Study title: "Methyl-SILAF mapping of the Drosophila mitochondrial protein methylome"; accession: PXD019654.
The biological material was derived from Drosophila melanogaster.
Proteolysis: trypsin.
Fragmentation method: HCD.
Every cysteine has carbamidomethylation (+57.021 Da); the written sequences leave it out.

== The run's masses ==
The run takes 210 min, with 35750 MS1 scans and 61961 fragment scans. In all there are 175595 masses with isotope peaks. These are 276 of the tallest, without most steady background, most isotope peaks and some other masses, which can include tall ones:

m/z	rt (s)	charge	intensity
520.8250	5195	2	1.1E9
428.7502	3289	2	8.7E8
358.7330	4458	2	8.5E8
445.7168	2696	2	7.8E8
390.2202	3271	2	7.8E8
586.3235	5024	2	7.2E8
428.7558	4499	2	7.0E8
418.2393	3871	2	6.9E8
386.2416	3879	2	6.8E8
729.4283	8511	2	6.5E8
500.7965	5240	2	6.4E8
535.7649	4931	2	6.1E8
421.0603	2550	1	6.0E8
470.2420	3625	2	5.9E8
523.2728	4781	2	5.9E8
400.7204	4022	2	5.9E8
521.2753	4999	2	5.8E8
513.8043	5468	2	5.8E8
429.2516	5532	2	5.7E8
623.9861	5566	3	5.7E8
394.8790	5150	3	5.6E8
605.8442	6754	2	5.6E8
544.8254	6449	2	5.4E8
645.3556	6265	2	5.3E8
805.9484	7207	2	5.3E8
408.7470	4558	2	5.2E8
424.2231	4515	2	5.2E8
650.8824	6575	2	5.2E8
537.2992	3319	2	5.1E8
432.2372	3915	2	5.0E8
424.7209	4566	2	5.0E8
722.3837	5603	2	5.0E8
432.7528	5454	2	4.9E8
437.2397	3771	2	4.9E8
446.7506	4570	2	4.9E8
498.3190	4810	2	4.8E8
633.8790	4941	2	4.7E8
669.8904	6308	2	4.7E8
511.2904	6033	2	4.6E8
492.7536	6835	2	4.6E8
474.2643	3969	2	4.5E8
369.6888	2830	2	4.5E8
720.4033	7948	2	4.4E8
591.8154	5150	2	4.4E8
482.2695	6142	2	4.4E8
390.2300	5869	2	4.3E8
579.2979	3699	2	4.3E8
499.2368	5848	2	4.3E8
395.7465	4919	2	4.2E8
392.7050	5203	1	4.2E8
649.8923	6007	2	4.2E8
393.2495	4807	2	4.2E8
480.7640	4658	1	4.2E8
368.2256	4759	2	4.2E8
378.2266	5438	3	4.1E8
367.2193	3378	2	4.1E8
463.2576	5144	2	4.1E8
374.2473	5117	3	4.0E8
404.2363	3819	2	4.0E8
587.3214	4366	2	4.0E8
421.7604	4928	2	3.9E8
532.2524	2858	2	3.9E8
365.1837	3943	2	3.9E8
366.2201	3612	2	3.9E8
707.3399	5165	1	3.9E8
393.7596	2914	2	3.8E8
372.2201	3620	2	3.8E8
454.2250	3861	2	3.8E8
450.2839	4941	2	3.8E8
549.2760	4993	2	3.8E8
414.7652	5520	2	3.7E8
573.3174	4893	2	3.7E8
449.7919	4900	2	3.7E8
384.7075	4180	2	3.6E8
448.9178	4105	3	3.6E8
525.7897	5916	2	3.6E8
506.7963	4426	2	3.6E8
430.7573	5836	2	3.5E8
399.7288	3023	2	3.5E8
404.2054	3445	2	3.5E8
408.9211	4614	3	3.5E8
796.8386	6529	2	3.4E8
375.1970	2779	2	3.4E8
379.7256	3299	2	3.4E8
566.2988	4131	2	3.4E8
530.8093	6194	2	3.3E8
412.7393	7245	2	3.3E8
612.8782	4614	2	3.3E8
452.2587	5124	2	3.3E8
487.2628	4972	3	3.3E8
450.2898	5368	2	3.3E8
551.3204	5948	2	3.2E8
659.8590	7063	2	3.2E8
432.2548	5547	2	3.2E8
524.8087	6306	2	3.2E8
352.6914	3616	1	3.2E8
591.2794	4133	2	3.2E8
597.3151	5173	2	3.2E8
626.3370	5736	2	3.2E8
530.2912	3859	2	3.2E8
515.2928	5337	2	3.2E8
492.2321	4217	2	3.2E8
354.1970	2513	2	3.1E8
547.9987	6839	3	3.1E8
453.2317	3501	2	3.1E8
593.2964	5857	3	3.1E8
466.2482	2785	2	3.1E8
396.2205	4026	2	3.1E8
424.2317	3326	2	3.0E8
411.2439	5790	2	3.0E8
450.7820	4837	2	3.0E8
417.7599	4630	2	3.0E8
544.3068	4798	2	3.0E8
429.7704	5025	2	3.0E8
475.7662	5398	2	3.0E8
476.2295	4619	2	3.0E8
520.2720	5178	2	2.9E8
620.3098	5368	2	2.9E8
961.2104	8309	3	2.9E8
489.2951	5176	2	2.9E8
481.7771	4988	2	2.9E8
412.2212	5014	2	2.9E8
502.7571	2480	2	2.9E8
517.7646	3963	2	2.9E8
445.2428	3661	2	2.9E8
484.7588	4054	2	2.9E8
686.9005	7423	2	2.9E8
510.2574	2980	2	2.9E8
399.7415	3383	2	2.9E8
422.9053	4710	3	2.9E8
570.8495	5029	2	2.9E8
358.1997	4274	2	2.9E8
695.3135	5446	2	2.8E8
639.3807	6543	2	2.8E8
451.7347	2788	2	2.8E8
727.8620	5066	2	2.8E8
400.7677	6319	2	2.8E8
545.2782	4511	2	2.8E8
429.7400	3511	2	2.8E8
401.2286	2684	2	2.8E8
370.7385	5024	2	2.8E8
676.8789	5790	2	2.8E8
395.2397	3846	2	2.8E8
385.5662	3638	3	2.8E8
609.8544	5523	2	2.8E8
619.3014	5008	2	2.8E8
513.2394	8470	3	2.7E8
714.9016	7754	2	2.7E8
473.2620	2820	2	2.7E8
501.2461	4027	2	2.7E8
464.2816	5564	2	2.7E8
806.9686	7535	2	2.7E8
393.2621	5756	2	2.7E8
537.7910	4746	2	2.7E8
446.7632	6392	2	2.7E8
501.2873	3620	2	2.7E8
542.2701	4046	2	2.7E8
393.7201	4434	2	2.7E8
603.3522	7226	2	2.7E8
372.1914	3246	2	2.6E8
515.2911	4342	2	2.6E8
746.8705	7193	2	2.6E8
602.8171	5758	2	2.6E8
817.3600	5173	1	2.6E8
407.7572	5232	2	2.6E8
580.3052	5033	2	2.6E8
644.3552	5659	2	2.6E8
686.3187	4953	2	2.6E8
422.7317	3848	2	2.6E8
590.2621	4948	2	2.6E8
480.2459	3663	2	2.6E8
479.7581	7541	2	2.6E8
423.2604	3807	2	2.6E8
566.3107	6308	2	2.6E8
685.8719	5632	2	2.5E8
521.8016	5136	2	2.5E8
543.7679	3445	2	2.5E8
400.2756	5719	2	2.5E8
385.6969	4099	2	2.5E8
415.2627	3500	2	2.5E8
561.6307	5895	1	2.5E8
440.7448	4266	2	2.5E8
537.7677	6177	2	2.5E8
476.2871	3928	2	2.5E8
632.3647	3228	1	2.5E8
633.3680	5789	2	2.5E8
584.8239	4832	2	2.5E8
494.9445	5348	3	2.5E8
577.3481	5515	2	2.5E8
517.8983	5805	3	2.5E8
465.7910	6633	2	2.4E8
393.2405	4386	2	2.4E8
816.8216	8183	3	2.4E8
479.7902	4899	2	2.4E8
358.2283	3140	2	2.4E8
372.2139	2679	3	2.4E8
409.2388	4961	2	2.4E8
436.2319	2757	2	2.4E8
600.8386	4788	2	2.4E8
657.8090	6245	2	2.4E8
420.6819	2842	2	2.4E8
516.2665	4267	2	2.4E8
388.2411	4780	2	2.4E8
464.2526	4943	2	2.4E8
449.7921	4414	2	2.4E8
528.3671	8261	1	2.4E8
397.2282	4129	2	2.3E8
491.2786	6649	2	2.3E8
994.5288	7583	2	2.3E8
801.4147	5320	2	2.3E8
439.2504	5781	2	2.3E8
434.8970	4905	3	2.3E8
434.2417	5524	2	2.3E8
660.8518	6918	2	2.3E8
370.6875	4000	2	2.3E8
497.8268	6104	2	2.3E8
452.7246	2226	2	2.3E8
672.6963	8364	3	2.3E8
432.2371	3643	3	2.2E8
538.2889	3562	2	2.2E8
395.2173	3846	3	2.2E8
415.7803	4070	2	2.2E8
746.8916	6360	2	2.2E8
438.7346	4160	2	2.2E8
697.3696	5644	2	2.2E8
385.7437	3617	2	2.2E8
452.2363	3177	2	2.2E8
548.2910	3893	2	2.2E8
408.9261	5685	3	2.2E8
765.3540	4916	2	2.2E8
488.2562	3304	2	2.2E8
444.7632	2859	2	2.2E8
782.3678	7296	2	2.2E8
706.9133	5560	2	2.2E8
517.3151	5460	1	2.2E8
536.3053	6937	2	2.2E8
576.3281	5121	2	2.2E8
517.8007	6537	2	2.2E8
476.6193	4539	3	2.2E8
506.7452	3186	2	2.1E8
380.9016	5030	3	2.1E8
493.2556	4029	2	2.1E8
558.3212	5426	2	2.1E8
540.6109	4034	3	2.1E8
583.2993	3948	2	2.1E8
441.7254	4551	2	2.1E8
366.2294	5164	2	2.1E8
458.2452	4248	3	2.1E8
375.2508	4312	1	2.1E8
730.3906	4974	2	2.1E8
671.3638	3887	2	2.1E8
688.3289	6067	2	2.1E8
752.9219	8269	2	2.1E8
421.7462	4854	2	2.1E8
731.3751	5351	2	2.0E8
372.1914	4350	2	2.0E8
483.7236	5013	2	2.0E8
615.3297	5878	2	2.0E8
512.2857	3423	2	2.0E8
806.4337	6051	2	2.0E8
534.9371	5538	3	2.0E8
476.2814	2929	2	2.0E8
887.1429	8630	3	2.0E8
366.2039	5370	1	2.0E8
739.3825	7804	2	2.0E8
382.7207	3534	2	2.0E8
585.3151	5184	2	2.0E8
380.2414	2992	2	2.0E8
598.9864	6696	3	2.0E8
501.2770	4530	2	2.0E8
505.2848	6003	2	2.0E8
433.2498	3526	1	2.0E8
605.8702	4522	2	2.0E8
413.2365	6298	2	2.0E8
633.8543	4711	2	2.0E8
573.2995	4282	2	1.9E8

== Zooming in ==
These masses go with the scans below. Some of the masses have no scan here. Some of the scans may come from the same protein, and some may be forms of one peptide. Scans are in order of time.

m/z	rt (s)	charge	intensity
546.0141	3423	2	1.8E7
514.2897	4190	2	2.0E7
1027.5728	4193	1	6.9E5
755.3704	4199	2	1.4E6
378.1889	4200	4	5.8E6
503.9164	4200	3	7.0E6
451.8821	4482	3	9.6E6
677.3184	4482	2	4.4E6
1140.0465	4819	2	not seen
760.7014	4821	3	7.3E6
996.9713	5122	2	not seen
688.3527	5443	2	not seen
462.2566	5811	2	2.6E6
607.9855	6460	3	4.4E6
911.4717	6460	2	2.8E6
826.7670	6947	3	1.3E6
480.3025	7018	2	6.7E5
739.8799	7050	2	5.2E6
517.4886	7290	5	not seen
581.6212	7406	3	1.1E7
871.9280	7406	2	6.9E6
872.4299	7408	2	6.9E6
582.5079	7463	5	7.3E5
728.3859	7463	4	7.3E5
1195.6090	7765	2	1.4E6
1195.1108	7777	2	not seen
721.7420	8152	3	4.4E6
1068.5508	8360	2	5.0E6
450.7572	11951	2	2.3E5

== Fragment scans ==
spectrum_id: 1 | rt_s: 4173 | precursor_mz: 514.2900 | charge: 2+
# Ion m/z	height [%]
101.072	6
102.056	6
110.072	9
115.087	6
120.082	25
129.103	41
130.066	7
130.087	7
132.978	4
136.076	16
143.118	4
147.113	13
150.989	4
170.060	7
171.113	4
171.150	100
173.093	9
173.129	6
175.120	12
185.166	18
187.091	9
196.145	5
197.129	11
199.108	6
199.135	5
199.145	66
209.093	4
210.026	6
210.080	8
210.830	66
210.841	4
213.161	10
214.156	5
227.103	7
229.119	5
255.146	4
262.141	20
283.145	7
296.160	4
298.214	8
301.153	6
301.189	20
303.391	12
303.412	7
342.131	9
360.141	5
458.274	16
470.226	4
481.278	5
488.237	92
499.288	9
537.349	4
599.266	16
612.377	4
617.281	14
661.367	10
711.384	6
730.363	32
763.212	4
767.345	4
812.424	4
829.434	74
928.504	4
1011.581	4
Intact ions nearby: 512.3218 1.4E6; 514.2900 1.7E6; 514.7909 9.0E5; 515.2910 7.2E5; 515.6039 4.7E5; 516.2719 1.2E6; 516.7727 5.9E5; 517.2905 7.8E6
Identified fragments: 147.113 (y1 +K), 262.141 (y2 +D), 488.237 (y4 +PE), 617.281 (y5 +E), 730.363 (y6 +L), 829.434 (y7 +V), 928.504 (y8 +V), 199.145 (b2 +VV), 298.214 (b3 +V), 129.103 (y1-H2O), 130.087 (y1-NH3), 470.226 (y4-H2O), 599.266 (y5-H2O), 171.150 (a2), 185.166 (internal VL-CO), 199.108 (internal EP-CO), 209.093 (internal EP-H2O), 213.161 (internal VL), 227.103 (internal EP), 342.131 (internal PED), 102.056 (immonium E)
Match: VVVLEPEDK
Confidence: high
Source protein: Sulfide:quinone oxidoreductase, mitochondrial (Sqor, Q9VZF6)

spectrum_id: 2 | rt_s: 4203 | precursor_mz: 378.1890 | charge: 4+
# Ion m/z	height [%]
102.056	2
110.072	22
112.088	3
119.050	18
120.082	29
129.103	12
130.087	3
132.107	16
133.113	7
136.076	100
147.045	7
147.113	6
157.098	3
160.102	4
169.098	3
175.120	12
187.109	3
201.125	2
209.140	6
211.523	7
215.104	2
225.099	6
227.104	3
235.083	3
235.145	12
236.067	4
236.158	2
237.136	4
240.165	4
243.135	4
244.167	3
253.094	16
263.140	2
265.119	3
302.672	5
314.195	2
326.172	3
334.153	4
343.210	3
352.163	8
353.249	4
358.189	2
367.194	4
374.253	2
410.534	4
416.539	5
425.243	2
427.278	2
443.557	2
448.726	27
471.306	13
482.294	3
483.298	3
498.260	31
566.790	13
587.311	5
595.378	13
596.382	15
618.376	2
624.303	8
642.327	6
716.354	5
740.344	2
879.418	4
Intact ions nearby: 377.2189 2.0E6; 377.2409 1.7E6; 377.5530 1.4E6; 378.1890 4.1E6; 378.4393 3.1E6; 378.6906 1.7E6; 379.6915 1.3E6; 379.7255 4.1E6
Identified fragments: 175.120 (y1 +R), 302.672 (y4²⁺ +CLR), 367.194 (y5²⁺ +E), 448.726 (y6²⁺ +Y), 498.260 (y7²⁺ +V), 566.790 (y8²⁺ +H), 624.303 (y9²⁺ +D), 416.539 (y9³⁺), 263.140 (b2 +YV), 314.195 (y2-NH3), 427.278 (y3-NH3), 587.311 (y4-NH3), 716.354 (y5-NH3), 358.189 (y5-H2O²⁺), 879.418 (y6-NH3), 235.145 (a2), 187.109 (internal VD-CO), 209.140 (internal HV-CO), 215.104 (internal VD), 225.099 (internal DH-CO), 237.136 (internal HV), 253.094 (internal DH), 352.163 (internal VDH), 102.056 (immonium E), 110.072 (immonium H), 112.088 (immonium R-NH3), 136.076 (immonium Y)
Match: YVDHVYECLRR
Confidence: high
Source protein: Sulfide:quinone oxidoreductase, mitochondrial (Sqor, Q9VZF6)

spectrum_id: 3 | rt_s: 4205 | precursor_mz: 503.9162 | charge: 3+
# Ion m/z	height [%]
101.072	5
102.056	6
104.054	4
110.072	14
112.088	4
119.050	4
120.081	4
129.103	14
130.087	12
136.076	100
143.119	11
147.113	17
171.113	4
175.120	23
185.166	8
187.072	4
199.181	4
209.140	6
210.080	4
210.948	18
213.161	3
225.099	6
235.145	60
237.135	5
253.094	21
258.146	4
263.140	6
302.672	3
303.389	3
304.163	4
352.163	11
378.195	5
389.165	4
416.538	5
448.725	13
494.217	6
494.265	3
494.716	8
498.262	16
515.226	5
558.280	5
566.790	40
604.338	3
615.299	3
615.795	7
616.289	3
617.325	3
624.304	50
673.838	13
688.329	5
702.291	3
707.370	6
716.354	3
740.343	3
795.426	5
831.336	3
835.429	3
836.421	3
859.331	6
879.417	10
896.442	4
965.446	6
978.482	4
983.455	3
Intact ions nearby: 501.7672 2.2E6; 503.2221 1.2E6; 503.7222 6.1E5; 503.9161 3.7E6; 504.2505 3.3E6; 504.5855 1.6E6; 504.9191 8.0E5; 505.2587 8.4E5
Same neutral mass as scan 2, at another charge and at about the same time. The peaks in common include that scan's b2, y1, y4²⁺, y6²⁺, y7²⁺, y8²⁺, y9²⁺ and y9³⁺.
Identified fragments: 175.120 (y1 +R), 604.338 (y4 +CLR), 302.672 (y4²⁺), 896.442 (y6 +YE), 448.725 (y6²⁺), 498.262 (y7²⁺ +V), 566.790 (y8²⁺ +H), 378.195 (y8³⁺), 624.304 (y9²⁺ +D), 416.538 (y9³⁺), 673.838 (y10²⁺ +V), 263.140 (b2 +YV), 515.226 (b4 +DH), 716.354 (y5-NH3), 879.417 (y6-NH3), 978.482 (y7-NH3), 558.280 (y8-NH3²⁺), 615.299 (y9-H2O²⁺), 615.795 (y9-NH3²⁺), 235.145 (a2), 209.140 (internal HV-CO), 225.099 (internal DH-CO), 237.135 (internal HV), 253.094 (internal DH), 352.163 (internal VDH), 102.056 (immonium E), 110.072 (immonium H), 112.088 (immonium R-NH3), 136.076 (immonium Y)
Match: YVDHVYECLRR
Confidence: high
Source protein: Sulfide:quinone oxidoreductase, mitochondrial (Sqor, Q9VZF6)

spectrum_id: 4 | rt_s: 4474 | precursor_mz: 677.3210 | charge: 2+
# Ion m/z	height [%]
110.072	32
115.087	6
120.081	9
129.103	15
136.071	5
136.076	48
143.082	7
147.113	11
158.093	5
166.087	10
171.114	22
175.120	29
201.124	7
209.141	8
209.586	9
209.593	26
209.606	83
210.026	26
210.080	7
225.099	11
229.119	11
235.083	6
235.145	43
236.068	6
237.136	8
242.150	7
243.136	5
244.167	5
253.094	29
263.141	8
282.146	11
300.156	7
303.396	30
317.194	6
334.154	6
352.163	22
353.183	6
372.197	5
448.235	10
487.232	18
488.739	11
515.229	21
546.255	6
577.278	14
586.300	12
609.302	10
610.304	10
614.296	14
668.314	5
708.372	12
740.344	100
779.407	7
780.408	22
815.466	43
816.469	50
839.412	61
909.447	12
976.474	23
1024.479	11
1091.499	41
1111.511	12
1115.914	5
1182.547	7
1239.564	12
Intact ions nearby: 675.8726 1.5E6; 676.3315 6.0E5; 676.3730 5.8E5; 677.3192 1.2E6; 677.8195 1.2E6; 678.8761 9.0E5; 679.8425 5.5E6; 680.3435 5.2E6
Compared with scan 3, this peptide measures about 156.10 Da lighter. Shared peaks include scan 3's b2, b4 and y1. Shifted by that mass, divided by the ion's charge: scan 3's y4 to 448.235 (y3 here), y6 to 740.344 (y5 here), y8²⁺ to 488.739 (y7²⁺ here), y9²⁺ to 546.255 (y8²⁺ here).
Identified fragments: 175.120 (y1 +R), 448.235 (y3 +CL), 577.278 (y4 +E), 740.344 (y5 +Y), 839.412 (y6 +V), 976.474 (y7 +H), 488.739 (y7²⁺), 1091.499 (y8 +D), 546.255 (y8²⁺), 263.141 (b2 +YV), 515.229 (b4 +DH), 614.296 (b5 +V), 158.093 (y1-NH3), 235.145 (a2), 487.232 (a4), 586.300 (a5), 668.314 (precursor-H2O²⁺), 209.141 (internal HV-CO), 225.099 (internal DH-CO), 237.136 (internal HV), 253.094 (internal DH), 352.163 (internal VDH), 110.072 (immonium H), 136.076 (immonium Y)
Match: YVDHVYECLR
Confidence: high
Source protein: Sulfide:quinone oxidoreductase, mitochondrial (Sqor, Q9VZF6)
Another precursor seems to contribute: LGASDEAVYEAAR/2 at m/z 676.33, with 171.114 (b2), 242.150 (b3), 317.194 (y3), 609.302 (y5), 708.372 (y6), 779.407 (y7)

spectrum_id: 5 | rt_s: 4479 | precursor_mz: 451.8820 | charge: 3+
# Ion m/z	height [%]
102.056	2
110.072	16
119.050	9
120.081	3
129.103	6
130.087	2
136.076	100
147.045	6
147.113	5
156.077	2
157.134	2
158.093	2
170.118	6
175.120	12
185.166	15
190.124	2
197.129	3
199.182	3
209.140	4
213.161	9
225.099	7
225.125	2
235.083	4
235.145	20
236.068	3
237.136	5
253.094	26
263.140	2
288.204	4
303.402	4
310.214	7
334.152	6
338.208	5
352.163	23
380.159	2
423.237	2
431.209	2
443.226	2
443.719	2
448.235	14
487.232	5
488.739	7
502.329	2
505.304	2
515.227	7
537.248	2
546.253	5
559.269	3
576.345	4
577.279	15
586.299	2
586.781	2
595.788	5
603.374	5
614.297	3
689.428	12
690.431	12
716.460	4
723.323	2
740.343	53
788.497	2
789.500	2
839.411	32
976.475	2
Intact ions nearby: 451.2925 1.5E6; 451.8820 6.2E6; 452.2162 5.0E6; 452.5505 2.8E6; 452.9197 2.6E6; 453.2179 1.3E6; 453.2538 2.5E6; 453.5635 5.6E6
The same neutral mass as scan 4, at another charge and at about the same time. Shared peaks include that scan's y1, y3, y4, y5, y6, y7, y7²⁺ and y8²⁺.
Identified fragments: 175.120 (y1 +R), 288.204 (y2 +L), 448.235 (y3 +C), 577.279 (y4 +E), 740.343 (y5 +Y), 839.411 (y6 +V), 976.475 (y7 +H), 488.739 (y7²⁺), 546.253 (y8²⁺ +D), 595.788 (y9²⁺ +V), 263.140 (b2 +YV), 515.227 (b4 +DH), 614.297 (b5 +V), 158.093 (y1-NH3), 431.209 (y3-NH3), 559.269 (y4-H2O), 723.323 (y5-NH3), 537.248 (y8-H2O²⁺), 586.781 (y9-H2O²⁺), 235.145 (a2), 487.232 (a4), 586.299 (a5), 209.140 (internal HV-CO), 225.099 (internal DH-CO), 237.136 (internal HV), 253.094 (internal DH), 352.163 (internal VDH), 102.056 (immonium E), 110.072 (immonium H), 136.076 (immonium Y)
Match: YVDHVYECLR
Confidence: high
Source protein: Sulfide:quinone oxidoreductase, mitochondrial (Sqor, Q9VZF6)

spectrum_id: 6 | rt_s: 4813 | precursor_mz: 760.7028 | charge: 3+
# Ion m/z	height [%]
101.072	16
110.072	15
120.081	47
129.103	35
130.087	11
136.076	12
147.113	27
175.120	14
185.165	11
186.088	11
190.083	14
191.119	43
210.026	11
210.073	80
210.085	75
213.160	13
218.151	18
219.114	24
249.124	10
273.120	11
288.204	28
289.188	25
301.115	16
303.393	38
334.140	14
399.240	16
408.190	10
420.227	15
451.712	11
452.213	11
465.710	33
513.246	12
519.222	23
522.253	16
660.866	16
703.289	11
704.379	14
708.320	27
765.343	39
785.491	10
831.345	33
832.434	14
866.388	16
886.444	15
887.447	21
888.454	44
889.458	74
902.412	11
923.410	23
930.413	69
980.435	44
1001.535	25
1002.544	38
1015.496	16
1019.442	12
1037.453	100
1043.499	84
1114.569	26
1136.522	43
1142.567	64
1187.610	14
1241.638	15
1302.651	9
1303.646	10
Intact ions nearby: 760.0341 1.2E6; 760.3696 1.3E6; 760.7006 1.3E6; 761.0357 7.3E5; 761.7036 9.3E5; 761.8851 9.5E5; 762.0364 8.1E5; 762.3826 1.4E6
Identified fragments: 147.113 (y1 +K), 218.151 (y2 +A), 289.188 (y3 +A), 420.227 (y4 +M), 708.320 (y7 +GCA), 765.343 (y8 +G), 866.388 (y9 +T), 923.410 (y10 +G), 980.435 (y11 +G), 1037.453 (y12 +G), 1136.522 (y13 +V), 703.289 (b5), 831.345 (b6 +Q), 930.413 (b7 +V), 465.710 (b7²⁺), 1043.499 (b8 +L), 522.253 (b8²⁺), 1142.567 (b9 +V), 1241.638 (b10 +V), 129.103 (y1-H2O), 130.087 (y1-NH3), 1019.442 (y12-H2O), 513.246 (b8-H2O²⁺), 902.412 (a7), 1015.496 (a8), 1114.569 (a9), 185.165 (internal VL-CO), 213.160 (internal VL), 273.120 (internal GGGT), 101.072 (immonium Q)
Match: ERQECQVLVVGGGTGGCAMAAK at M+2
Confidence: high
Source protein: Sulfide:quinone oxidoreductase, mitochondrial (Sqor, Q9VZF6)

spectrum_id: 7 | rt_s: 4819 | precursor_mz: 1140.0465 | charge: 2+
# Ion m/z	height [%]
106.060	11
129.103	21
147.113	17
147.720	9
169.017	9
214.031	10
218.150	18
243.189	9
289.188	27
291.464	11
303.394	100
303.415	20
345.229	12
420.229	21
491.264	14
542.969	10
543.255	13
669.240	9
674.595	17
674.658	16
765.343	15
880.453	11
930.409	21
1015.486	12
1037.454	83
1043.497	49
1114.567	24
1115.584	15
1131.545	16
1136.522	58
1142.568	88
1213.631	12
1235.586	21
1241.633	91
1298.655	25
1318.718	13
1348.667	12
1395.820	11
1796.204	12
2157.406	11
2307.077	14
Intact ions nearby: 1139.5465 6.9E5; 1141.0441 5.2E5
Identified fragments: 147.113 (y1 +K), 218.150 (y2 +A), 289.188 (y3 +A), 420.229 (y4 +M), 491.264 (y5 +A), 765.343 (y8 +GGC), 1037.454 (y12), 1136.522 (y13 +V), 1235.586 (y14 +V), 1348.667 (y15 +L), 543.255 (b4), 930.409 (b7 +CQV), 1043.497 (b8 +L), 1142.568 (b9 +V), 1241.633 (b10 +V), 1298.655 (b11 +G), 129.103 (y1-H2O), 1114.567 (a9), 1213.631 (a10)
Match: ERQECQVLVVGGGTGGCAMAAK at M+1
Confidence: high
Source protein: Sulfide:quinone oxidoreductase, mitochondrial (Sqor, Q9VZF6)

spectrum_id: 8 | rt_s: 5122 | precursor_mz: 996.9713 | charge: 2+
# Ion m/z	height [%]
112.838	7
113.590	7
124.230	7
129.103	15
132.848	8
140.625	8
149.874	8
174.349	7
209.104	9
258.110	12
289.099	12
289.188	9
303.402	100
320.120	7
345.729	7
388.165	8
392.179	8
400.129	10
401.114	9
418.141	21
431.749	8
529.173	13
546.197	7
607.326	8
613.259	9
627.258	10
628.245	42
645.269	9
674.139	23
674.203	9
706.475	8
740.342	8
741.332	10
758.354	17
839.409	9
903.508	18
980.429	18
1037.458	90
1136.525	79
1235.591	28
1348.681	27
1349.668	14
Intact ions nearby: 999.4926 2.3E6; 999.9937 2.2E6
Identified fragments: 289.188 (y3 +AAK), 980.429 (y11), 1037.458 (y12 +G), 1136.525 (y13 +V), 1235.591 (y14 +V), 1348.681 (y15 +L), 258.110 (b2 +QE), 418.141 (b3 +C), 546.197 (b4 +Q), 645.269 (b5 +V), 758.354 (b6 +L), 129.103 (y1-H2O), 400.129 (b3-H2O), 401.114 (b3-NH3), 529.173 (b4-NH3), 627.258 (b5-H2O), 628.245 (b5-NH3), 740.342 (b6-H2O), 741.332 (b6-NH3), 839.409 (b7-H2O), 289.099 (internal CQ), 388.165 (internal CQV)
Match: QECQVLVVGGGTGGCAMAAK
Confidence: fairly high
Source protein: Sulfide:quinone oxidoreductase, mitochondrial (Sqor, Q9VZF6)

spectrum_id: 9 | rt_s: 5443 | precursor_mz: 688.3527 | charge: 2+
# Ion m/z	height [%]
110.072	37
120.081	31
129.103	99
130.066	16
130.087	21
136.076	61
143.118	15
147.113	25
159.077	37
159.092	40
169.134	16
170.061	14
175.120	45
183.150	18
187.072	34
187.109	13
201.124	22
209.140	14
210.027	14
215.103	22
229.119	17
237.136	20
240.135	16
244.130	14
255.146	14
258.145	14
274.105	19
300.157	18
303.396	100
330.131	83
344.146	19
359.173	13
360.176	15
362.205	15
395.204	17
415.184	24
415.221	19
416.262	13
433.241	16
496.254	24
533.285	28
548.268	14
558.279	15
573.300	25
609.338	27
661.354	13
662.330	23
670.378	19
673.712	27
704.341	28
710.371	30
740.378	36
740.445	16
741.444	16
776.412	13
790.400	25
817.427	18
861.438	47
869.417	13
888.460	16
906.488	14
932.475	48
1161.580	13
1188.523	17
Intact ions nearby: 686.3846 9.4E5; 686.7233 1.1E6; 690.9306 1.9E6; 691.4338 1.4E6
Identified fragments: 147.113 (y1 +K), 573.300 (y7), 704.341 (y8 +M), 817.427 (y9 +I), 888.460 (y10 +A), 274.105 (b3 +SGE), 129.103 (y1-H2O), 130.087 (y1-NH3), 187.109 (y2-NH3), 258.145 (y3-NH3)
Match: SGELTAIMGPSGAGK
Confidence: fairly high
Source protein: Uncharacterized protein, isoform A (Dmel\CG3164, Q8IPV3)
Another precursor seems to contribute: VDDLAAELDASQK/2 at m/z 687.84, with 215.103 (b2), 330.131 (b3), 362.205 (y3), 433.241 (y4), 548.268 (y5), 661.354 (y6), 790.400 (y7), 861.438 (y8), 932.475 (y9)

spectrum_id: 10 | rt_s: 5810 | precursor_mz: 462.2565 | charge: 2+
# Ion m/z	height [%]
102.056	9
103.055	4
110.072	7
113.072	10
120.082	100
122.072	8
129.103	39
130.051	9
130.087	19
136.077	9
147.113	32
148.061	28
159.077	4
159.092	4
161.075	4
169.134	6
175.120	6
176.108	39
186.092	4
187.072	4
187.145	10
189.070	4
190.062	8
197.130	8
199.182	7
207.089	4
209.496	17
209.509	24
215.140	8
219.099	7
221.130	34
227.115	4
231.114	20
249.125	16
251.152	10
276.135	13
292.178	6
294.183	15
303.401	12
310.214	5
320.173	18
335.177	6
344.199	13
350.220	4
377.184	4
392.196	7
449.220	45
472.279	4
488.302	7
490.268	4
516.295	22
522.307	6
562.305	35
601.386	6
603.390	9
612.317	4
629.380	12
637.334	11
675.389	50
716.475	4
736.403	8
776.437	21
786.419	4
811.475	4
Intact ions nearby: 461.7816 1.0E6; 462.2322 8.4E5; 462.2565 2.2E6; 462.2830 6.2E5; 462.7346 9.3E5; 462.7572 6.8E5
Identified fragments: 147.113 (y1 +K), 335.177 (y3 +GM), 392.196 (y4 +G), 449.220 (y5 +G), 562.305 (y6 +I), 675.389 (y7 +L), 776.437 (y8 +T), 249.125 (b2 +FT), 129.103 (y1-H2O), 130.087 (y1-NH3), 231.114 (b2-H2O), 344.199 (b3-H2O), 221.130 (a2), 161.075 (internal GM-CO), 187.145 (internal TL-CO), 189.070 (internal GM), 197.130 (internal TL-H2O), 215.140 (internal TL), 120.082 (immonium F)
Match: FTLIGGGMK
Confidence: high
Source protein: Sulfide:quinone oxidoreductase, mitochondrial (Sqor, Q9VZF6)

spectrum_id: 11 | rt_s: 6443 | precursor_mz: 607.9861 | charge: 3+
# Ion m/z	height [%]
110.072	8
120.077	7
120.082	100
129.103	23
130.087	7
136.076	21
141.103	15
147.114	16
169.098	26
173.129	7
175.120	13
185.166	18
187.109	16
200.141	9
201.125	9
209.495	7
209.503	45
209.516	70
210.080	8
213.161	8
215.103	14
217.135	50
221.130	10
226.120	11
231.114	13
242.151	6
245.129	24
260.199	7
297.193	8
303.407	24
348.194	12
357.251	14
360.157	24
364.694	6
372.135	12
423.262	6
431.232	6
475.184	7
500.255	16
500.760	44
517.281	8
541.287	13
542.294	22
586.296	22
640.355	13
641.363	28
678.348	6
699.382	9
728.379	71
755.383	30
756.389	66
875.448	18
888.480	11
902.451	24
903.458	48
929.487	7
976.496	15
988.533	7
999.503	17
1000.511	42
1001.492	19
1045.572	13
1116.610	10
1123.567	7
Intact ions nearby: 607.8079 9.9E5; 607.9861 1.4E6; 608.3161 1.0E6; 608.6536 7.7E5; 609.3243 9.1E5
Identified fragments: 147.114 (y1 +K), 260.199 (y2 +I), 357.251 (y3 +P), 517.281 (y4 +C), 728.379 (y6 +PN), 364.694 (y6²⁺), 875.448 (y7 +F), 976.496 (y8 +T), 1123.567 (y9 +F), 586.296 (b6), 699.382 (b7 +I), 129.103 (y1-H2O), 130.087 (y1-NH3), 500.255 (y4-NH3), 929.487 (b9-H2O), 372.135 (internal PNC), 120.082 (immonium F)
Match: TNKGNAIFTFPNCPIK
Confidence: high
Source protein: Sulfide:quinone oxidoreductase, mitochondrial (Sqor, Q9VZF6)

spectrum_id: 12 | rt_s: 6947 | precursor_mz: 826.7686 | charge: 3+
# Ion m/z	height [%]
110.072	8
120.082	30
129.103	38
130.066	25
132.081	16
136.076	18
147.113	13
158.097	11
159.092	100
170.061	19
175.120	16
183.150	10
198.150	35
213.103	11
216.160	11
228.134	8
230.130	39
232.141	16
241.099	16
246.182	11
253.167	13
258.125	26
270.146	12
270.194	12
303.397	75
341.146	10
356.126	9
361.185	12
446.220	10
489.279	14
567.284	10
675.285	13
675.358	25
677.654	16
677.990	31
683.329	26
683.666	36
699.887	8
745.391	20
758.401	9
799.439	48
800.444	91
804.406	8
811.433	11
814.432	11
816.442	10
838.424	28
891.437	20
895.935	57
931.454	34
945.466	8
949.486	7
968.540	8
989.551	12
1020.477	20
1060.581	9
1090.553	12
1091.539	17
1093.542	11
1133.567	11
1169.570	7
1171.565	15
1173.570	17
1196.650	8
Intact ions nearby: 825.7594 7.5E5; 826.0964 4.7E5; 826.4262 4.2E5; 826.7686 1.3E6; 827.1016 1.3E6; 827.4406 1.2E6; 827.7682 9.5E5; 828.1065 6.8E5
Identified fragments: 147.113 (y1 +K), 246.182 (y2 +V), 1093.542 (y20²⁺), 1091.539 (b9), 895.935 (b16²⁺), 945.466 (b17²⁺ +V), 129.103 (y1-H2O), 800.444 (y7-H2O), 136.076 (immonium Y)
Match: KYEDNLTLNNGLLNGMVNDIVK at M+1
Confidence: very low
Lower-ranked matches: QLGKAGGGAAGGGVGGAHALM(+15.99)NARNAAK (very low)
More than one peptide fits the precursor and some of the fragments.
Source protein: Uncharacterized protein, isoform A (Dmel\CG3164, Q8IPV3), if the peptide is right

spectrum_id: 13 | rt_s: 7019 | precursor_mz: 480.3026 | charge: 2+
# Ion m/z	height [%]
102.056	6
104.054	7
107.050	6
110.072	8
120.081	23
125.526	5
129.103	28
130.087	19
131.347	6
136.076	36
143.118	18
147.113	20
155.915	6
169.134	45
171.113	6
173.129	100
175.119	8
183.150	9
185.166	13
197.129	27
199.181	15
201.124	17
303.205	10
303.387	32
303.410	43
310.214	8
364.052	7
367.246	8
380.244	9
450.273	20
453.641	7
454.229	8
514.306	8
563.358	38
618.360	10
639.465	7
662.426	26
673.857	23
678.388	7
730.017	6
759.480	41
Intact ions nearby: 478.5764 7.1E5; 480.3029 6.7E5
Identified fragments: 147.113 (y1 +K), 303.205 (y3 +GV), 450.273 (y4 +F), 563.358 (y5 +I), 662.426 (y6 +V), 759.480 (y7 +P), 380.244 (y7²⁺), 201.124 (b2 +SL), 129.103 (y1-H2O), 130.087 (y1-NH3), 173.129 (a2), 169.134 (internal PV-CO), 197.129 (internal PV), 310.214 (internal LPV), 514.306 (internal PVIFG), 120.081 (immonium F)
Match: SLPVIFGVK
Confidence: high
Source protein: Sulfide:quinone oxidoreductase, mitochondrial (Sqor, Q9VZF6)

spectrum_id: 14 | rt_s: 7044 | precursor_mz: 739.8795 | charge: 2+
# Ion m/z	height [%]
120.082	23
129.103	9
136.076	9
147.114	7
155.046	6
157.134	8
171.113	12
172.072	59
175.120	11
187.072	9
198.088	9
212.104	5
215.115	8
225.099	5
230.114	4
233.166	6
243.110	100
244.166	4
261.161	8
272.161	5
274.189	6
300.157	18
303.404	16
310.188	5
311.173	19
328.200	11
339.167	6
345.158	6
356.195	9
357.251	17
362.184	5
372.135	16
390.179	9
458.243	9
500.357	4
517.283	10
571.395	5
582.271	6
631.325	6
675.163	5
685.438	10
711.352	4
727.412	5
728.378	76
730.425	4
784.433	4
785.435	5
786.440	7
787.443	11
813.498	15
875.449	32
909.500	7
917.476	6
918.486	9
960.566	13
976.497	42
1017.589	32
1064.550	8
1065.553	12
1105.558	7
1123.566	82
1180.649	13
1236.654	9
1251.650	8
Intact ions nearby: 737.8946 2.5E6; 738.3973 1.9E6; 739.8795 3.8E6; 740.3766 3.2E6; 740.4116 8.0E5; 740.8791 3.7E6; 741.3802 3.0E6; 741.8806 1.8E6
Relative to scan 11, the neutral mass is about 343.19 Da lighter. Recurring here: that scan's y1, y3, y4, y6, y7, y8 and y9. Shifted by that mass: scan 11's b6 to 243.110 (b3 here), b7 to 356.195 (b4 here).
Identified fragments: 147.114 (y1 +K), 357.251 (y3 +PI), 517.283 (y4 +C), 631.325 (y5 +N), 728.378 (y6 +P), 875.449 (y7 +F), 976.497 (y8 +T), 1123.566 (y9 +F), 1236.654 (y10 +I), 172.072 (b2 +GN), 243.110 (b3 +A), 356.195 (b4 +I), 129.103 (y1-H2O), 1105.558 (y9-H2O), 155.046 (b2-NH3), 225.099 (b3-H2O), 339.167 (b4-NH3), 215.115 (a3), 328.200 (a4), 212.104 (internal PN), 233.166 (internal IF-CO), 261.161 (internal IF), 372.135 (internal PNC), 582.271 (internal PNCPI), 120.082 (immonium F)
Match: GNAIFTFPNCPIK
Confidence: high
Source protein: Sulfide:quinone oxidoreductase, mitochondrial (Sqor, Q9VZF6)
Another precursor seems to contribute: LGEYGFQNALIVR/2 at m/z 740.41, with 171.113 (b2), 175.120 (y1), 274.189 (y2), 300.157 (b3), 500.357 (y4), 571.395 (y5), 685.438 (y6), 813.498 (y7), 960.566 (y8), 1017.589 (y9), 1180.649 (y10)

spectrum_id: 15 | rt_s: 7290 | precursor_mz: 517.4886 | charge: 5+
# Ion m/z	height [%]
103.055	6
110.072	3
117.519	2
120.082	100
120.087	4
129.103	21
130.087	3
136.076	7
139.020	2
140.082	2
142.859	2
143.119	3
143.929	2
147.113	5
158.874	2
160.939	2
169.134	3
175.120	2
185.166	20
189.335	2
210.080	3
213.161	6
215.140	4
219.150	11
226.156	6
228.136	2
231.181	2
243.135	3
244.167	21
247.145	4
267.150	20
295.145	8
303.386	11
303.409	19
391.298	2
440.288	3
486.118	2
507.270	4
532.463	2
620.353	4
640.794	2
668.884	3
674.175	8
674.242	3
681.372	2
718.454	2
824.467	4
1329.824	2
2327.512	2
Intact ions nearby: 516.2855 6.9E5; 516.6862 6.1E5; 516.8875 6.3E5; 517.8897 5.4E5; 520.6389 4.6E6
Identified fragments: none
Match: none found

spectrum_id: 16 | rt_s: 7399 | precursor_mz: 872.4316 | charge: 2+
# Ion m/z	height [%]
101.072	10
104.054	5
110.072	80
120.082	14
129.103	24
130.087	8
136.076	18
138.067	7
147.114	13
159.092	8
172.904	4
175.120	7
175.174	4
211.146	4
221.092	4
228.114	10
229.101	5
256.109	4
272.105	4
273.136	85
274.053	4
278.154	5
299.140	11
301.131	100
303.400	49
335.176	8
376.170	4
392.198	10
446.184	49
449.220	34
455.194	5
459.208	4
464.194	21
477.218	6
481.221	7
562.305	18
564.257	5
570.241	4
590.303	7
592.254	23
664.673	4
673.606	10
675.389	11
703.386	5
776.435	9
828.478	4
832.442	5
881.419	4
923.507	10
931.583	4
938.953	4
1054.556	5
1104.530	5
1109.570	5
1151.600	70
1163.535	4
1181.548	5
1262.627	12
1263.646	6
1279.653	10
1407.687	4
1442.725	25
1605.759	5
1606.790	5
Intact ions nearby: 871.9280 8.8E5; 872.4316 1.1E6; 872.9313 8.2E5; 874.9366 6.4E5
Identified fragments: 147.114 (y1 +K), 278.154 (y2 +M), 335.176 (y3 +G), 392.198 (y4 +G), 449.220 (y5 +G), 562.305 (y6 +I), 675.389 (y7 +L), 776.435 (y8 +T), 923.507 (y9 +F), 1054.556 (y10 +M), 1151.600 (y11 +P), 1279.653 (y12 +Q), 1442.725 (y13 +Y), 301.131 (b2 +HY), 464.194 (b3 +Y), 592.254 (b4 +Q), 1181.548 (b9), 129.103 (y1-H2O), 130.087 (y1-NH3), 1262.627 (y12-NH3), 446.184 (b3-H2O), 1163.535 (b9-H2O), 273.136 (a2), 564.257 (a4), 229.101 (internal PM), 376.170 (internal PMF), 455.194 (internal YYQ), 477.218 (internal PMFT), 590.303 (internal PMFTL), 703.386 (internal PMFTLI), 101.072 (immonium Q), 104.054 (immonium M), 110.072 (immonium H), 120.082 (immonium F), 136.076 (immonium Y)
Match: HYYQPMFTLIGGGMK at M+1
Confidence: high
Source protein: Sulfide:quinone oxidoreductase, mitochondrial (Sqor, Q9VZF6)

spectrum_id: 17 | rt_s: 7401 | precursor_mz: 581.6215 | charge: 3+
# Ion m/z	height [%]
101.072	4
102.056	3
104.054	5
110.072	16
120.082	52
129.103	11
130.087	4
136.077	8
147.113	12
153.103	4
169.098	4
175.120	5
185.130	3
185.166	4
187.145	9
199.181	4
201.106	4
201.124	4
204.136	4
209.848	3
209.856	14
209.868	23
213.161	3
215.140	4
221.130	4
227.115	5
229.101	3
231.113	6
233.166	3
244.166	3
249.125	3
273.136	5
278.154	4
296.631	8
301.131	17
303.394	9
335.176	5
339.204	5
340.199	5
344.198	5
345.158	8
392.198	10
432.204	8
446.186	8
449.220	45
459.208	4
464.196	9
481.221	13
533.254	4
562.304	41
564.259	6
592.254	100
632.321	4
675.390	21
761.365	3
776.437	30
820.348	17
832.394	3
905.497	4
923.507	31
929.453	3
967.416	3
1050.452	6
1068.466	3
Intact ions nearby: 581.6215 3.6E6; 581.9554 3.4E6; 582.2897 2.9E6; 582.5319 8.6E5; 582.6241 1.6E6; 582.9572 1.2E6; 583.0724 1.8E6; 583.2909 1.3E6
Relative to scan 10, the neutral mass is about 819.34 Da heavier. The peaks in common include scan 10's y1, y3, y4, y5, y6, y7 and y8. Shifted by that mass: that scan's b2 to 1068.466 (b8 here).
Identified fragments: 147.113 (y1 +K), 278.154 (y2 +M), 335.176 (y3 +G), 392.198 (y4 +G), 449.220 (y5 +G), 562.304 (y6 +I), 675.390 (y7 +L), 776.437 (y8 +T), 923.507 (y9 +F), 301.131 (b2 +HY), 464.196 (b3 +Y), 592.254 (b4 +Q), 296.631 (b4²⁺), 345.158 (b5²⁺ +P), 820.348 (b6 +M), 967.416 (b7 +F), 1068.466 (b8 +T), 129.103 (y1-H2O), 130.087 (y1-NH3), 905.497 (y9-H2O), 446.186 (b3-H2O), 1050.452 (b8-H2O), 273.136 (a2), 564.259 (a4), 187.145 (internal TL-CO), 201.106 (internal PM-CO), 215.140 (internal TL), 221.130 (internal FT-CO), 229.101 (internal PM), 231.113 (internal FT-H2O), 249.125 (internal FT), 101.072 (immonium Q), 104.054 (immonium M), 110.072 (immonium H), 120.082 (immonium F), 136.077 (immonium Y)
Match: HYYQPMFTLIGGGMK
Confidence: high
Source protein: Sulfide:quinone oxidoreductase, mitochondrial (Sqor, Q9VZF6)

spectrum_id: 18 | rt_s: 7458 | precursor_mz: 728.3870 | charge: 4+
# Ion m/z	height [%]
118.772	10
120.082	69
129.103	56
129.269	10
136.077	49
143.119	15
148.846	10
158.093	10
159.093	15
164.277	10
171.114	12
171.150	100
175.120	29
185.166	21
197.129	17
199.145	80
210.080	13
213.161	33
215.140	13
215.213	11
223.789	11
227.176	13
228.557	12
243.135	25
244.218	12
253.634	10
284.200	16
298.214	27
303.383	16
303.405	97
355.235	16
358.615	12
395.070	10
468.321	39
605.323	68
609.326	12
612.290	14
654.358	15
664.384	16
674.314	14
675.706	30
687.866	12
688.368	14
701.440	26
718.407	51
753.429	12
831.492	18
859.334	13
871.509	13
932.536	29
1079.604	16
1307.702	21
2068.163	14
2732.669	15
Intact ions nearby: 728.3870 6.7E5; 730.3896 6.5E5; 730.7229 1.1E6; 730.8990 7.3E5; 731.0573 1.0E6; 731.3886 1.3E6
Identified fragments: 175.120 (y1 +R), 605.323 (y6), 718.407 (y7 +I), 831.492 (y8 +L), 932.536 (y9 +T), 1079.604 (y10 +F), 1307.702 (y12 +PM), 654.358 (y12²⁺), 199.145 (b2 +VV), 298.214 (b3 +V), 158.093 (y1-NH3), 171.150 (a2), 143.119 (internal IG-CO), 171.114 (internal IG), 185.166 (internal VL-CO), 197.129 (internal TL-H2O), 213.161 (internal VL), 215.140 (internal TL), 227.176 (internal LI), 243.135 (internal LE), 284.200 (internal LIG), 120.082 (immonium F), 136.077 (immonium Y)
Match: VVVLEPEDKHYYQPMFTLIGGGMKR at M+3
Confidence: fairly high
Source protein: Sulfide:quinone oxidoreductase, mitochondrial (Sqor, Q9VZF6)

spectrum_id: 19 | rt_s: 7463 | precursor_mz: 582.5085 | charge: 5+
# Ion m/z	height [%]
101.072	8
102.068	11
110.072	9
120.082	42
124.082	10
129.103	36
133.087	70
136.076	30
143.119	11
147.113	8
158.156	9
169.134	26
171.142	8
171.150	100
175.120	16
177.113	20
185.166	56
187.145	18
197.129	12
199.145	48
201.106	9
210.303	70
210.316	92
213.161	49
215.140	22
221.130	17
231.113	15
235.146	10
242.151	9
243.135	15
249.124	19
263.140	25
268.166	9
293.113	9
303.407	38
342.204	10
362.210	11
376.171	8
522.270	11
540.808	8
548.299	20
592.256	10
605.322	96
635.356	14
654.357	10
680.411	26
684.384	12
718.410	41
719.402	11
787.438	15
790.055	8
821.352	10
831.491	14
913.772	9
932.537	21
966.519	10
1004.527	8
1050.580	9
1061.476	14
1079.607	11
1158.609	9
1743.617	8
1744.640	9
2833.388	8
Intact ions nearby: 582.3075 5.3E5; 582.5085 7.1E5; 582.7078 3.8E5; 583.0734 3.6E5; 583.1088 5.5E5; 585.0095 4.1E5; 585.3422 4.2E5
Identified fragments: 175.120 (y1 +R), 548.299 (y5), 605.322 (y6 +G), 718.410 (y7 +I), 831.491 (y8 +L), 932.537 (y9 +T), 1079.607 (y10 +F), 654.357 (y12²⁺ +PM), 790.055 (y20³⁺), 199.145 (b2 +VV), 171.150 (a2), 342.204 (internal VLE), 362.210 (internal FTL), 376.171 (internal PMF), 592.256 (internal HYYQ), 101.072 (immonium Q), 110.072 (immonium H), 120.082 (immonium F), 136.076 (immonium Y)
Match: VVVLEPEDKHYYQPMFTLIGGGMKR at M+1
Confidence: fairly high
Source protein: Sulfide:quinone oxidoreductase, mitochondrial (Sqor, Q9VZF6)

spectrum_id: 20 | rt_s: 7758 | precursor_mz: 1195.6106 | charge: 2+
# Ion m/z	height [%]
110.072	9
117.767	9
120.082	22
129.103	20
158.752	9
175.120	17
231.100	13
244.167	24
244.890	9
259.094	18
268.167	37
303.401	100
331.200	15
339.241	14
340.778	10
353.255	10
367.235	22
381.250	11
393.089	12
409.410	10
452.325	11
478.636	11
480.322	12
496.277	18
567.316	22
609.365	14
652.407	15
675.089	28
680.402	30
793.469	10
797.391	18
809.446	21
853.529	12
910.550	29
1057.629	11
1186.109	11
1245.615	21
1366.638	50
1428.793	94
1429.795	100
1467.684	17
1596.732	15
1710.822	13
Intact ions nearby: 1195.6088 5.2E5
Identified fragments: 244.167 (y2 +PK), 331.200 (y3 +S), 1366.638 (y12), 1467.684 (y13 +T), 1596.732 (y14 +E), 268.167 (b3 +IPG), 381.250 (b4 +L), 480.322 (b5 +V), 609.365 (b6 +E), 680.402 (b7 +A), 129.103 (y1-H2O), 353.255 (a4), 452.325 (a5), 652.407 (a7), 1186.109 (precursor-H2O²⁺), 367.235 (internal PGLV), 496.277 (internal PGLVE), 567.316 (internal PGLVEA)
Match: IPGLVEALETPDSNVCSIYSPK at M+1
Confidence: fairly high
Source protein: Sulfide:quinone oxidoreductase, mitochondrial (Sqor, Q9VZF6)

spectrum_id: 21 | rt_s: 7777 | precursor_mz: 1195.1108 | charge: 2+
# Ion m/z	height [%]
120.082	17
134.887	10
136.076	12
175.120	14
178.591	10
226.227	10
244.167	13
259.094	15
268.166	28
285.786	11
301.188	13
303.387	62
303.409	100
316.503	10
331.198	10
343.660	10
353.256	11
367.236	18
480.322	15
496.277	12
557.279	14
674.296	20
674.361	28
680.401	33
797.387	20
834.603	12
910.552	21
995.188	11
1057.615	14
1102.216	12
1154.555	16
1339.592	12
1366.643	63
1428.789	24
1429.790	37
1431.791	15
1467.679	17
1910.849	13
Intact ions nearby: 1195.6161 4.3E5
Identified fragments: 244.167 (y2 +PK), 331.198 (y3 +S), 1154.555 (y10), 1366.643 (y12 +PD), 1467.679 (y13 +T), 268.166 (b3 +IPG), 480.322 (b5 +LV), 680.401 (b7 +EA), 367.236 (internal PGLV), 496.277 (internal PGLVE), 136.076 (immonium Y)
Match: IPGLVEALETPDSNVCSIYSPK
Confidence: fairly high
Source protein: Sulfide:quinone oxidoreductase, mitochondrial (Sqor, Q9VZF6)

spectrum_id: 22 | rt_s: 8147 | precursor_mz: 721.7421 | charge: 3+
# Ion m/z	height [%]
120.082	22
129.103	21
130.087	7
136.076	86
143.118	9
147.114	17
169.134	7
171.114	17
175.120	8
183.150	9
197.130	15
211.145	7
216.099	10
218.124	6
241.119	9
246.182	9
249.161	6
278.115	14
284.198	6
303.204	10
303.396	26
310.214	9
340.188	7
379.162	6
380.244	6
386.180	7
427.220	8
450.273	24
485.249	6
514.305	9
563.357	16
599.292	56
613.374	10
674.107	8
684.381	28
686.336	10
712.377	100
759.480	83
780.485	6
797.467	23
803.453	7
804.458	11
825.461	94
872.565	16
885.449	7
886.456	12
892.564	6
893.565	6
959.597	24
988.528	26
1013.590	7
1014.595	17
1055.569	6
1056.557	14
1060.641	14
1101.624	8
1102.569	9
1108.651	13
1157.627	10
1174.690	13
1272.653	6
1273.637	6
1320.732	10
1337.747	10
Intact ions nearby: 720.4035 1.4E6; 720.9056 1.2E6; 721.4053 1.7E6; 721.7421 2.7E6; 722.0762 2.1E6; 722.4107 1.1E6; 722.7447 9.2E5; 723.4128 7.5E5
Identified fragments: 147.114 (y1 +K), 246.182 (y2 +V), 303.204 (y3 +G), 450.273 (y4 +F), 563.357 (y5 +I), 759.480 (y7 +PV), 380.244 (y7²⁺), 872.565 (y8 +L), 959.597 (y9 +S), 1060.641 (y10 +T), 1174.690 (y11 +N), 1337.747 (y12 +Y), 386.180 (b3 +RDN), 485.249 (b4 +V), 599.292 (b5 +N), 712.377 (b6 +I), 825.461 (b7 +I), 988.528 (b8 +Y), 1102.569 (b9 +N), 129.103 (y1-H2O), 130.087 (y1-NH3), 1320.732 (y12-NH3), 684.381 (a6), 797.467 (a7), 169.134 (internal PV-CO), 183.150 (internal LP-CO), 197.130 (internal PV), 211.145 (internal LP), 216.099 (internal NT), 278.115 (internal YN), 310.214 (internal LPV), 379.162 (internal YNT), 514.305 (internal PVIFG), 613.374 (internal PVIFGV), 120.082 (immonium F), 136.076 (immonium Y)
Match: RDNVNIIYNTSLPVIFGVK at M+1
Confidence: high
Source protein: Sulfide:quinone oxidoreductase, mitochondrial (Sqor, Q9VZF6)

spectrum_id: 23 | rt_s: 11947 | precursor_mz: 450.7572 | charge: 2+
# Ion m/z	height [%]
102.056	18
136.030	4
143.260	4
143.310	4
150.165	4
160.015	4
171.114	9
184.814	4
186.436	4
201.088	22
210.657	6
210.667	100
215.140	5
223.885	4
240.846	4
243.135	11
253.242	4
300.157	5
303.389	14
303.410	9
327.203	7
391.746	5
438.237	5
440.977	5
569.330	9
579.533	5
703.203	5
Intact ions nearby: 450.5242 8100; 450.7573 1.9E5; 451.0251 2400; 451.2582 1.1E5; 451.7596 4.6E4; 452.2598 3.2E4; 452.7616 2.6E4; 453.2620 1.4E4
Identified fragments: none
Match: not identified

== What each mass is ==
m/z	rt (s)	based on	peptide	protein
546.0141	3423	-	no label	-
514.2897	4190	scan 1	VVVLEPEDK	Sqor
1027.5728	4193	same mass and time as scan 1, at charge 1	VVVLEPEDK	Sqor
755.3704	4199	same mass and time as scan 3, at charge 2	YVDHVYECLRR	Sqor
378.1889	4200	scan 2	YVDHVYECLRR	Sqor
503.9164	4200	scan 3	YVDHVYECLRR	Sqor
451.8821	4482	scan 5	YVDHVYECLR	Sqor
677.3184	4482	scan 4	YVDHVYECLR	Sqor
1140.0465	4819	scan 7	ERQECQVLVVGGGTGGCAMAAK at M+1	Sqor
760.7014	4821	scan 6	ERQECQVLVVGGGTGGCAMAAK at M+2	Sqor
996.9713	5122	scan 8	QECQVLVVGGGTGGCAMAAK	Sqor
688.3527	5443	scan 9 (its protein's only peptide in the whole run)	SGELTAIMGPSGAGK	Uncharacterized protein, isoform A (Q8IPV3) (rests on one peptide)
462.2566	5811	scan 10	FTLIGGGMK	Sqor
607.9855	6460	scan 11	TNKGNAIFTFPNCPIK	Sqor
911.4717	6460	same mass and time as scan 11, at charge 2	TNKGNAIFTFPNCPIK	Sqor
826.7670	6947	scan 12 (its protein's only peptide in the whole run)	KYEDNLTLNNGLLNGMVNDIVK at M+1 (only a guess)	Uncharacterized protein, isoform A (Q8IPV3), if the peptide is right (rests on one peptide)
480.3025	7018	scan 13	SLPVIFGVK	Sqor
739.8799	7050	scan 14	GNAIFTFPNCPIK	Sqor
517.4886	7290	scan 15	no label	-
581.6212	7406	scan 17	HYYQPMFTLIGGGMK	Sqor
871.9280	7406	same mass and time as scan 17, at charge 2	HYYQPMFTLIGGGMK	Sqor
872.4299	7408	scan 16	HYYQPMFTLIGGGMK at M+1	Sqor
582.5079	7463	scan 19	VVVLEPEDKHYYQPMFTLIGGGMKR at M+1	Sqor
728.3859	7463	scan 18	VVVLEPEDKHYYQPMFTLIGGGMKR at M+3	Sqor
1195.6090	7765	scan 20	IPGLVEALETPDSNVCSIYSPK at M+1	Sqor
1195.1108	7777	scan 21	IPGLVEALETPDSNVCSIYSPK	Sqor
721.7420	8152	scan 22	RDNVNIIYNTSLPVIFGVK at M+1	Sqor
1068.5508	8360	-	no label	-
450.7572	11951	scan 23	no label	-

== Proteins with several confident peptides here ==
- Scans 1, 2, 3, 4, 5, 6, 7, 8, 10, 11, 13, 14, 16, 17, 18, 19, 20, 21 and 22: 13 peptides of Sulfide:quinone oxidoreductase, mitochondrial (Sqor, Q9VZF6). These scans cover residues 40-61, 71-95, 154-202 and 224-242 of its 457 residues.